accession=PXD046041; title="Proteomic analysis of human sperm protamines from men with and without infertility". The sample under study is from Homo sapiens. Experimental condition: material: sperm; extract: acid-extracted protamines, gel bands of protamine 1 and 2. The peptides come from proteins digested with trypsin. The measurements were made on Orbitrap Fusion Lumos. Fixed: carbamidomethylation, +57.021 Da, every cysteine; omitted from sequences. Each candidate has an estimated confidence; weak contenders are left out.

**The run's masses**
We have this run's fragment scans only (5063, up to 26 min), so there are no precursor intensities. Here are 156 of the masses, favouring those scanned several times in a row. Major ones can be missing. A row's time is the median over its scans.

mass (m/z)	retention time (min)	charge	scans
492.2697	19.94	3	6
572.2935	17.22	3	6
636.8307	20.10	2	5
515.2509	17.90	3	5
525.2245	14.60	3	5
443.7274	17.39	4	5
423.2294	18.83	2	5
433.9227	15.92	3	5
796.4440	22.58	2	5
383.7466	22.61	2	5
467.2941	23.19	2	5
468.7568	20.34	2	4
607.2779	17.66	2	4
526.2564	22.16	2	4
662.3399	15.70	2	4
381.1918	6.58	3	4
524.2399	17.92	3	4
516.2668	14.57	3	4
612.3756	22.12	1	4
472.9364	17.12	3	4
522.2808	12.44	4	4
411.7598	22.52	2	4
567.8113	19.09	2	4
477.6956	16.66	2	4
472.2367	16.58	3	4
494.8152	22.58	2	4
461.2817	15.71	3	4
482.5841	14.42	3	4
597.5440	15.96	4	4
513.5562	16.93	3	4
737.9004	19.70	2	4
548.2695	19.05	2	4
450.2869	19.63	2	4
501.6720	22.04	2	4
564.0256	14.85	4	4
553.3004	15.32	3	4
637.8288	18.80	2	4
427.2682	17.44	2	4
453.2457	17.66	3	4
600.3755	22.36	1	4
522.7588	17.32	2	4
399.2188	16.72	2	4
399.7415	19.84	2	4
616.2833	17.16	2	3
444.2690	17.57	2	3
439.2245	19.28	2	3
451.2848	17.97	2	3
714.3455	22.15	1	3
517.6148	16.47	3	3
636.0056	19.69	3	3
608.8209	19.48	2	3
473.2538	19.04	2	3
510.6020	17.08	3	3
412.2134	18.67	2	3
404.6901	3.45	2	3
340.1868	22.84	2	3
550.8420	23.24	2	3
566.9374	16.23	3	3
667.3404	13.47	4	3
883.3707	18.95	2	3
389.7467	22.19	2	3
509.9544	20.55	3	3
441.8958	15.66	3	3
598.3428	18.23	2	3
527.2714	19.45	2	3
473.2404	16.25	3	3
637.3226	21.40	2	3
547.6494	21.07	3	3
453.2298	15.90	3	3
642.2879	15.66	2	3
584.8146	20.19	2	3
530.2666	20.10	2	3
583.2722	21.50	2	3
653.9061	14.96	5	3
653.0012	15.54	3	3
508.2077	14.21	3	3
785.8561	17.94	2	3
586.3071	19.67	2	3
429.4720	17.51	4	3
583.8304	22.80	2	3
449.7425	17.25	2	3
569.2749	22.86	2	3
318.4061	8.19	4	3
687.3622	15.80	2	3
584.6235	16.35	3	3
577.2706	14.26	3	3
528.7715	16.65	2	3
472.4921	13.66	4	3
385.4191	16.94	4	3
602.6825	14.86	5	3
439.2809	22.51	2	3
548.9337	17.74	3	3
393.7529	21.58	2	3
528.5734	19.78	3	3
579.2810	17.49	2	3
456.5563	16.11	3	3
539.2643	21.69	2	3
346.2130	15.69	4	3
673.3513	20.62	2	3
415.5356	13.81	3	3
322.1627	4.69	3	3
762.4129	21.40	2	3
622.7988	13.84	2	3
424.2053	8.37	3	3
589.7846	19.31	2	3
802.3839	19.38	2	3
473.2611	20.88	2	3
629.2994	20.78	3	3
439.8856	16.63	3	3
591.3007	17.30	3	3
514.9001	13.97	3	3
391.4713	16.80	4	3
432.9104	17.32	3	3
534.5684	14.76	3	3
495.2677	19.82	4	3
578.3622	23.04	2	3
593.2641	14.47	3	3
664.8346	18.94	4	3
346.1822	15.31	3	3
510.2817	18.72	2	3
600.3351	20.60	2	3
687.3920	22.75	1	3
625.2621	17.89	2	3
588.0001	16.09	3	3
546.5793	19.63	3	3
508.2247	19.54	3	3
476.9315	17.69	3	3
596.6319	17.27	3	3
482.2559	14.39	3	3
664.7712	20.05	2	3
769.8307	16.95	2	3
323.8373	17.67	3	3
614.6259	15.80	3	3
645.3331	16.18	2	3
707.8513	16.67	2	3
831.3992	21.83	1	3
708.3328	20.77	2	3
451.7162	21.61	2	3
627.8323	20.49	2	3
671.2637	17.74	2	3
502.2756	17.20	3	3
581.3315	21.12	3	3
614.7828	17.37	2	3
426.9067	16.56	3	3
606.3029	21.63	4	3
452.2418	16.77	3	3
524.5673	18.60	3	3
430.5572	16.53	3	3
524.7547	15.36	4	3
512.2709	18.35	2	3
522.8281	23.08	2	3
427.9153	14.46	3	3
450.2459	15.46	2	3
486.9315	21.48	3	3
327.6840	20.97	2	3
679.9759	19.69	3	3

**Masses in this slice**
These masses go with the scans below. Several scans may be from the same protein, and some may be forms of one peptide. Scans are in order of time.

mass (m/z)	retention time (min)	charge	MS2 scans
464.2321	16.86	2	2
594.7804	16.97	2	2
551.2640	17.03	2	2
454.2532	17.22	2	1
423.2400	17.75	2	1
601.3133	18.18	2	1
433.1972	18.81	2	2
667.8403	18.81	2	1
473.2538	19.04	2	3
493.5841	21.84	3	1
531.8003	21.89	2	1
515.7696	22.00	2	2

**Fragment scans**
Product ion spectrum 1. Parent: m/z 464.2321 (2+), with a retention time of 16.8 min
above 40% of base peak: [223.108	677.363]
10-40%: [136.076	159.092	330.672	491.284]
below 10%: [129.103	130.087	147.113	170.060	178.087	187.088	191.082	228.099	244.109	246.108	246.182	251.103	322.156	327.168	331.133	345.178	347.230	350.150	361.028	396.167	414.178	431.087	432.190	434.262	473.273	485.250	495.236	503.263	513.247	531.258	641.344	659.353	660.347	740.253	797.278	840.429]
Putative IDs:
1. SYWGSTVK: high
Protein: Chymotrypsin-like elastase family member 1 (CELA1, Q9UNI1)
Fragment ions: y1-H2O (129.103) | y1-NH3 (130.087) | immonium Y (136.076) | y1 (147.113) | immonium W (159.092) | a2 (223.108) | int. GST-H2O (228.099) | int. WG (244.109) | int. GST (246.108) | y2 (246.182) | b2 (251.103) | int. YW-CO (322.156) | y6-NH3++ (330.672) | int. GSTV (345.178) | y3 (347.230) | int. YW (350.150) | int. WGST (432.190) | y4 (434.262) | y5-H2O (473.273) | y5 (491.284) | y6-H2O (659.353) | y6 (677.363) | y7 (840.429)

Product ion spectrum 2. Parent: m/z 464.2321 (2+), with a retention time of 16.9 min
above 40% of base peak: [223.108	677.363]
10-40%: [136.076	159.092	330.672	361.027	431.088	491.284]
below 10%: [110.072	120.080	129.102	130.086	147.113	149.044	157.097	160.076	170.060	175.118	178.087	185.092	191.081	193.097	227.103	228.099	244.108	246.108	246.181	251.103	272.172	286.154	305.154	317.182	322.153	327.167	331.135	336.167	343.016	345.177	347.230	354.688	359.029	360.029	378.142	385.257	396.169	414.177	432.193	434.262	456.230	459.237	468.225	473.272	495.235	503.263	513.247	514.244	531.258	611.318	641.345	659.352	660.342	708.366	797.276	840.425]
Same precursor as scan 1 and at about the same time. Shared peaks include scan 1's b2, y1, y2, y3, y4, y5, y6 and y7.
Putative IDs:
1. SYWGSTVK: high
Protein: Chymotrypsin-like elastase family member 1 (CELA1, Q9UNI1)
Fragment ions: y1-H2O (129.102) | y1-NH3 (130.086) | immonium Y (136.076) | y1 (147.113) | immonium W (159.092) | a2 (223.108) | int. GST-H2O (228.099) | int. WG (244.108) | int. GST (246.108) | y2 (246.181) | b2 (251.103) | y6-NH3++ (330.672) | int. GSTV (345.177) | y3 (347.230) | y4 (434.262) | y5-H2O (473.272) | y5 (491.284) | y6-H2O (659.352) | y6-NH3 (660.342) | y6 (677.363) | y7 (840.425)

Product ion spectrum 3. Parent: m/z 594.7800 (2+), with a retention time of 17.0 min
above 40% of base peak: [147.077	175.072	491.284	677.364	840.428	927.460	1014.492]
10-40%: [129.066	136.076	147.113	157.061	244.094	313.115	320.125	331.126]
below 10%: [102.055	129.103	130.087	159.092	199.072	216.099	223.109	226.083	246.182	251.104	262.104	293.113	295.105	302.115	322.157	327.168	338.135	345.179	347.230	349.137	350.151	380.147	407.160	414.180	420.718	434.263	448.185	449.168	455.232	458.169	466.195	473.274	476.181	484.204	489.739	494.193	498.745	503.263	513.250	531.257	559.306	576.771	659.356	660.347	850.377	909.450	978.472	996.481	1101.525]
Against scan 1, this peptide measures about 261.10 Da heavier. The peaks in common include scan 1's y1, y2, y3, y4, y5, y6 and y7.
Putative IDs:
1. SSSSYWGSTVK: high
Protein: Chymotrypsin-like elastase family member 1 (CELA1, Q9UNI1)
Fragment ions: y1-H2O (129.103) | y1-NH3 (130.087) | immonium Y (136.076) | a2 (147.077) | y1 (147.113) | b2-H2O (157.061) | immonium W (159.092) | b2 (175.072) | int. SY-CO (223.109) | b3-H2O (244.094) | y2 (246.182) | int. SY (251.104) | b3 (262.104) | int. SSY-H2O (320.125) | int. YW-CO (322.157) | b4-H2O (331.126) | int. SSY (338.135) | int. GSTV (345.179) | y3 (347.230) | b4 (349.137) | int. YW (350.151) | y7++ (420.718) | y4 (434.263) | y8-H2O++ (455.232) | y5-H2O (473.274) | y5 (491.284) | b5-H2O (494.193) | y9-H2O++ (498.745) | y6-H2O (659.356) | y6 (677.364) | y7 (840.428) | y8-H2O (909.450) | y8 (927.460) | y9-H2O (996.481) | y9 (1014.492) | y10 (1101.525)

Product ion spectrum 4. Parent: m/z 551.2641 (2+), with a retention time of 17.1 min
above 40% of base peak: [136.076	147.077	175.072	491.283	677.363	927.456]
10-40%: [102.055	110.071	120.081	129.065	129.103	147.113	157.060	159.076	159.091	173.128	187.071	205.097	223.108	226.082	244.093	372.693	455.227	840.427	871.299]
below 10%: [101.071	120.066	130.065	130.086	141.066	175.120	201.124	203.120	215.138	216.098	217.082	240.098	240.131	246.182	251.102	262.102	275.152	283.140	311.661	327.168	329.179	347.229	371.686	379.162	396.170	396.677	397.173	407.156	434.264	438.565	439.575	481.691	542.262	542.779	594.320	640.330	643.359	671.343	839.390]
Compared with scan 3, the neutral mass is about 87.03 Da lighter. Shared peaks include scan 3's y1, y2, y3, y4, y5, y6, y7 and y8.
Putative IDs:
1. SSSYWGSTVK: high
Protein: Chymotrypsin-like elastase family member 1 (CELA1, Q9UNI1)
Fragment ions: y1-H2O (129.103) | y1-NH3 (130.086) | immonium Y (136.076) | a2 (147.077) | y1 (147.113) | b2-H2O (157.060) | immonium W (159.091) | int. TV-CO (173.128) | b2 (175.072) | int. TV (201.124) | int. SY-CO (223.108) | b3-H2O (244.093) | y2 (246.182) | int. SY (251.102) | b3 (262.102) | y3 (347.229) | b4-H2O (407.156) | y4 (434.264) | y8-H2O++ (455.227) | y5 (491.283) | prec-H2O++ (542.262) | y6 (677.363) | y7 (840.427) | y8 (927.456)

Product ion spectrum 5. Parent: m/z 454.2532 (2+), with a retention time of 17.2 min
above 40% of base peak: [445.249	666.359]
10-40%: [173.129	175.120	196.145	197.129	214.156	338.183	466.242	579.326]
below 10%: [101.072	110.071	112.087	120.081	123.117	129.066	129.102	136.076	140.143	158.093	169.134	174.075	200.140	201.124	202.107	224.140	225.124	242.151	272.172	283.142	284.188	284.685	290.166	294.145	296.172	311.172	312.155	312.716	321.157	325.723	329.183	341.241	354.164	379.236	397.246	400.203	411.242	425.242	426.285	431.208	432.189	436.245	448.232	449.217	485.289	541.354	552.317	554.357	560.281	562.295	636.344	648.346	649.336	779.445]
Putative IDs:
1. QISLQYR: high
Protein: Chymotrypsin-like elastase family member 1 (CELA1, Q9UNI1)
Fragment ions: a1 (101.072) | immonium R-NH3 (112.087) | immonium Y (136.076) | y1-NH3 (158.093) | int. IS-CO (173.129) | y1 (175.120) | int. IS (201.124) | a2 (214.156) | b2-H2O (224.140) | b2-NH3 (225.124) | b2 (242.151) | y4++ (290.166) | b3-H2O (311.172) | b3-NH3 (312.155) | y2-NH3 (321.157) | b3 (329.183) | y2 (338.183) | b4-NH3 (425.242) | prec-H2O++ (445.249) | y3-H2O (448.232) | y3-NH3 (449.217) | y3 (466.242) | b5-H2O (552.317) | y4-NH3 (562.295) | y4 (579.326) | y5-H2O (648.346) | y5-NH3 (649.336) | y5 (666.359) | y6 (779.445)

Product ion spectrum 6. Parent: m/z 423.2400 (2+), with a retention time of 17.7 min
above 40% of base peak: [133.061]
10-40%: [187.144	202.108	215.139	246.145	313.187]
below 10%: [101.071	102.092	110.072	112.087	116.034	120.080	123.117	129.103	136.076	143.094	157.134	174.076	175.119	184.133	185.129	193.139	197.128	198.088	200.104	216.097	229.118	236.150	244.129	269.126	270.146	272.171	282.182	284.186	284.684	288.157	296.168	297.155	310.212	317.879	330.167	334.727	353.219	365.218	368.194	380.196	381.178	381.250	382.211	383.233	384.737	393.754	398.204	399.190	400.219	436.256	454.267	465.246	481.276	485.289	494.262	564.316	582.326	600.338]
Putative IDs:
1. LAQSVTLN: fairly high
Protein: Chymotrypsin-like elastase family member 1 (CELA1, Q9UNI1)
Fragment ions: immonium Q (101.071) | y1-NH3 (116.034) | y1 (133.061) | a2 (157.134) | b2 (185.129) | y2-NH3 (229.118) | y2 (246.145) | int. SVT-H2O (270.146) | int. SVT (288.157) | b3 (313.187) | y3-NH3 (330.167) | b4-H2O (382.211) | b4 (400.219) | b5-H2O (481.276) | b6-H2O (582.326) | b6 (600.338)

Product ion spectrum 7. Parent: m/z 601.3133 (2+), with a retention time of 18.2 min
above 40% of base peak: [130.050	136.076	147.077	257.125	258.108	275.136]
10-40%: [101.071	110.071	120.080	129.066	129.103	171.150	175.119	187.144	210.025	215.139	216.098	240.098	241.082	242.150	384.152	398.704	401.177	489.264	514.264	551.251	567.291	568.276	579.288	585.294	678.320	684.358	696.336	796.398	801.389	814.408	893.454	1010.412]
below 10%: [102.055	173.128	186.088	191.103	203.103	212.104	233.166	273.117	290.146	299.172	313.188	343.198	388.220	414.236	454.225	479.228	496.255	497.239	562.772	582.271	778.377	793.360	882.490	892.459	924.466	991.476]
Putative IDs:
1. TNGQLAQTLQQ: high
Protein: Chymotrypsin-like elastase family member 1 (CELA1, Q9UNI1)
Fragment ions: immonium Q (101.071) | y1-H2O (129.066) | y1-NH3 (130.050) | y1 (147.077) | int. GQ (186.088) | int. TL-CO (187.144) | int. TL (215.139) | b2 (216.098) | int. QL (242.150) | y2-H2O (257.125) | y2-NH3 (258.108) | b3 (273.117) | y2 (275.136) | int. GQL (299.172) | int. QLA (313.188) | int. QTL (343.198) | b4-NH3 (384.152) | y3 (388.220) | b4 (401.177) | int. LAQT (414.236) | y4 (489.264) | b5-H2O (496.255) | b5-NH3 (497.239) | b5 (514.264) | b6-H2O (567.291) | b6-NH3 (568.276) | b6 (585.294) | b7-NH3 (696.336) | b8-H2O (796.398) | b8 (814.408)

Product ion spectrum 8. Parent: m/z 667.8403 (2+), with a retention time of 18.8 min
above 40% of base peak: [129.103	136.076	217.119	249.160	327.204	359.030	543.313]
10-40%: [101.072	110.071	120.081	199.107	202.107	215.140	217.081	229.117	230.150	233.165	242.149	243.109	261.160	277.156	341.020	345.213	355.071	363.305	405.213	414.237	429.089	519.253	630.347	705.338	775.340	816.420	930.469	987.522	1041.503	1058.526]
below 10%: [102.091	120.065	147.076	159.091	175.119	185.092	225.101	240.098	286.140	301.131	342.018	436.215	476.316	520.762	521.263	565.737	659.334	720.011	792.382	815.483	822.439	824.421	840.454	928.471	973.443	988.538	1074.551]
Putative IDs:
1. YLQNWSPTKPT: high
Protein: Protein Flattop (CFAP126, Q5VTH2)
Fragment ions: immonium Q (101.072) | y1 (120.065) | immonium Y (136.076) | immonium W (159.091) | int. SP (185.092) | y2-H2O (199.107) | y2 (217.119) | int. TK (230.150) | int. LQ (242.149) | int. QN (243.109) | a2 (249.160) | b2 (277.156) | int. SPT (286.140) | int. NW (301.131) | y3-H2O (327.204) | y3 (345.213) | b3 (405.213) | int. SPTK (414.237) | b4 (519.253) | y9-H2O++ (520.762) | y5 (543.313) | y6 (630.347) | prec-NH3++ (659.334) | b5 (705.338) | b6-NH3 (775.340) | y7 (816.420) | y8 (930.469) | b8-NH3 (973.443) | y9-NH3 (1041.503) | y9 (1058.526)

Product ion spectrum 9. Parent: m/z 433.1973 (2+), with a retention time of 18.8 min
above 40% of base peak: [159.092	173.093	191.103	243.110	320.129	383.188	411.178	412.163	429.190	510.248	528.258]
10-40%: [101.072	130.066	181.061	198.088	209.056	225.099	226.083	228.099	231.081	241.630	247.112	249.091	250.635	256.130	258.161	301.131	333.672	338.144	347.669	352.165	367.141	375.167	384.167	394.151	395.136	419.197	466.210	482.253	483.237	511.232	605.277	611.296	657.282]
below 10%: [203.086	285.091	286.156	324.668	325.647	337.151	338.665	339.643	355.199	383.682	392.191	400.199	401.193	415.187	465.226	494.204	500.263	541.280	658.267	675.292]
Putative IDs:
1. QNWVM[+15.9949]TA: fairly high
Protein: Chymotrypsin-like elastase family member 1 (CELA1, Q9UNI1)
Fragment ions: a1 (101.072) | immonium W (159.092) | y2-H2O (173.093) | y2 (191.103) | b2-H2O (225.099) | b2-NH3 (226.083) | int. M[+15.9949]T-H2O (231.081) | b2 (243.110) | int. VM[+15.9949] (247.112) | int. M[+15.9949]T (249.091) | int. WV-CO (258.161) | int. WV (286.156) | int. NW (301.131) | y3-H2O (320.129) | int. NWV (400.199) | a3 (401.193) | b3-H2O (411.178) | b3-NH3 (412.163) | y4-H2O (419.197) | b3 (429.190) | a4 (500.263) | b4-H2O (510.248) | b4-NH3 (511.232) | b4 (528.258) | y5-H2O (605.277) | b5-CH4SO (611.296) | b5-H2O (657.282) | b5-NH3 (658.267) | b5 (675.292)

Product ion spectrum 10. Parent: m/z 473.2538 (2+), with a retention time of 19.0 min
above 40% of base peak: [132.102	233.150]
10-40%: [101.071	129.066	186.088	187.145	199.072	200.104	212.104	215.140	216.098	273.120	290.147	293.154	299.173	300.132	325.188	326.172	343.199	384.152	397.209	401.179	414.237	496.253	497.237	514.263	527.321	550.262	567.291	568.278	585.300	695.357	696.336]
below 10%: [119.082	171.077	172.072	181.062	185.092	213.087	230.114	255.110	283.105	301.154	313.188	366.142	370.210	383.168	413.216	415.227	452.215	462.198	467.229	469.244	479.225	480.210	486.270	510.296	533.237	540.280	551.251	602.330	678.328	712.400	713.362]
Compared with scan 7, this peptide measures about 256.12 Da lighter. Shared peaks include that scan's b2, b3, b4, b5 and b6. Shifted by that mass: that scan's y3 to 132.102 (y1 here), y4 to 233.150 (y2 here).
Putative IDs:
1. TNGQLAQTL: high
Protein: Chymotrypsin-like elastase family member 1 (CELA1, Q9UNI1)
Fragment ions: immonium Q (101.071) | y1 (132.102) | int. NG (172.072) | int. GQ (186.088) | b2-NH3 (199.072) | int. AQ (200.104) | int. QT-H2O (212.104) | y2-H2O (215.140) | b2 (216.098) | int. QT (230.114) | y2 (233.150) | b3-H2O (255.110) | b3 (273.120) | int. GQL (299.173) | int. NGQ (300.132) | int. AQT (301.154) | int. QLA (313.188) | y3-H2O (343.199) | int. GQLA (370.210) | b4-H2O (383.168) | b4-NH3 (384.152) | b4 (401.179) | int. NGQL (413.216) | y4-H2O (414.237) | a5 (486.270) | b5-H2O (496.253) | b5-NH3 (497.237) | b5 (514.263) | y5-H2O (527.321) | b6-H2O (567.291) | b6-NH3 (568.278) | b6 (585.300) | b7-NH3 (696.336) | y7-H2O (712.400) | b7 (713.362)

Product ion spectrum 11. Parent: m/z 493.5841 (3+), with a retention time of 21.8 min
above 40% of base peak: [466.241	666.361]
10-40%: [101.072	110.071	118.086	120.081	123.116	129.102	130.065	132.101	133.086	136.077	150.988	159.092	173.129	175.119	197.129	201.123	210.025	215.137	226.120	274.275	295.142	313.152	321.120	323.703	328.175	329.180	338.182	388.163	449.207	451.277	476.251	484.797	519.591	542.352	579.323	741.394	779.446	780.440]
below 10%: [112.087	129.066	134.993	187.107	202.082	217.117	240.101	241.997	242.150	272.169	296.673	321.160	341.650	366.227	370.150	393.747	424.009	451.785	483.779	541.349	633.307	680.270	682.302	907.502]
Relative to scan 5, the neutral mass is about 571.24 Da heavier. Shared peaks include that scan's y1, y2, y3, y4, y5 and y6.
Putative IDs:
1. NSWPSQISLQYR: high
Protein: Chymotrypsin-like elastase family member 1 (CELA1, Q9UNI1)
Fragment ions: immonium Q (101.072) | immonium R-NH3 (112.087) | immonium Y (136.077) | immonium W (159.092) | y1 (175.119) | b2 (202.082) | int. PSQ-H2O (295.142) | int. PSQ (313.152) | y2-NH3 (321.160) | int. SQI (329.180) | y2 (338.182) | b3-H2O (370.150) | b3 (388.163) | y3 (466.241) | y4 (579.323) | y5 (666.361) | b6-H2O (682.302) | y6 (779.446) | y7 (907.502)

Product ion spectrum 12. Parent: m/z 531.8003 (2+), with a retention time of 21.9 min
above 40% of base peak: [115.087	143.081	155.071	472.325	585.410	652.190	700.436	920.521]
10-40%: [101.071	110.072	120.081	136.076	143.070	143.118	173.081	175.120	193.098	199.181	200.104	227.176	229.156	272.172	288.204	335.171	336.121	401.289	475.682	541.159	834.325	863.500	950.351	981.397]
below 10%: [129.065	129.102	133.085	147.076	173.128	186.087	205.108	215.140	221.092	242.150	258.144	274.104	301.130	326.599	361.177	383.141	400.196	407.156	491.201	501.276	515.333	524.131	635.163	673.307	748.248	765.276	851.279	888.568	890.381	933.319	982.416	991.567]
Putative IDs:
1. AAGYDIALLR: high
Protein: Chymotrypsin-like elastase family member 1 (CELA1, Q9UNI1)
Fragment ions: int. AG-CO (101.071) | a2 (115.087) | int. AG (129.065) | immonium Y (136.076) | b2 (143.081) | y1 (175.120) | int. GY-CO (193.098) | int. LL-CO (199.181) | b3 (200.104) | int. GY (221.092) | int. LL (227.176) | y2 (288.204) | int. GYD (336.121) | y3 (401.289) | int. AGYD (407.156) | y4 (472.325) | y5 (585.410) | y6 (700.436) | y7 (863.500) | y8 (920.521) | y9 (991.567)

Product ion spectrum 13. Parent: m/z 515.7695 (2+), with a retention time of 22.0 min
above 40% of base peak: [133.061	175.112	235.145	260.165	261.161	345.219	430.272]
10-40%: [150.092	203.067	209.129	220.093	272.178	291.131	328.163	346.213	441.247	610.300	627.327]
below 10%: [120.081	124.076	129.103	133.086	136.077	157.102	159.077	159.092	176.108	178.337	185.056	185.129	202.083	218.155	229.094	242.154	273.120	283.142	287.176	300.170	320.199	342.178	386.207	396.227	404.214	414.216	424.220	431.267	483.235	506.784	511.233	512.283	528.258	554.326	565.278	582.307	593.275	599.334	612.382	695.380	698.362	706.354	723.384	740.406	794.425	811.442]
Putative IDs:
1. WINNVIASN: high
Protein: Chymotrypsin-like elastase family member 1 (CELA1, Q9UNI1)
Fragment ions: y1 (133.061) | immonium W (159.092) | y2-H2O (202.083) | y2-NH3 (203.067) | y2 (220.093) | a2 (272.178) | y3-H2O (273.120) | y3 (291.131) | b2 (300.170) | int. NNV (328.163) | int. INN (342.178) | y4-H2O (386.207) | y4 (404.214) | b3 (414.216) | int. INNV (441.247) | b4-NH3 (511.233) | b4 (528.258) | a5 (599.334) | b5-NH3 (610.300) | b5 (627.327) | b6-NH3 (723.384) | b6 (740.406) | b7-NH3 (794.425) | b7 (811.442)

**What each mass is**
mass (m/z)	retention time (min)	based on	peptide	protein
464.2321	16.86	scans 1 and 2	SYWGSTVK	CELA1
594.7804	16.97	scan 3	SSSSYWGSTVK	CELA1
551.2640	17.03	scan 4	SSSYWGSTVK	CELA1
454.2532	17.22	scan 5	QISLQYR	CELA1
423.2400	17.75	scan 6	LAQSVTLN	CELA1
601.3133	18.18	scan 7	TNGQLAQTLQQ	CELA1
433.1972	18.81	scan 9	QNWVM[+15.9949]TA	CELA1
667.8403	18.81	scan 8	YLQNWSPTKPT	CFAP126
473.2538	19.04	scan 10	TNGQLAQTL	CELA1
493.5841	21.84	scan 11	NSWPSQISLQYR	CELA1
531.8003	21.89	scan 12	AAGYDIALLR	CELA1
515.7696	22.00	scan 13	WINNVIASN	CELA1

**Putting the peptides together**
- Scans 1, 2, 3, 4, 5, 6, 7, 9, 10, 11, 12 and 13: 11 peptides of Chymotrypsin-like elastase family member 1 (CELA1, Q9UNI1). These scans cover residues 28-39, 55-61, 107-124, 155-165, 177-187 and 250-258 of its 258 residues.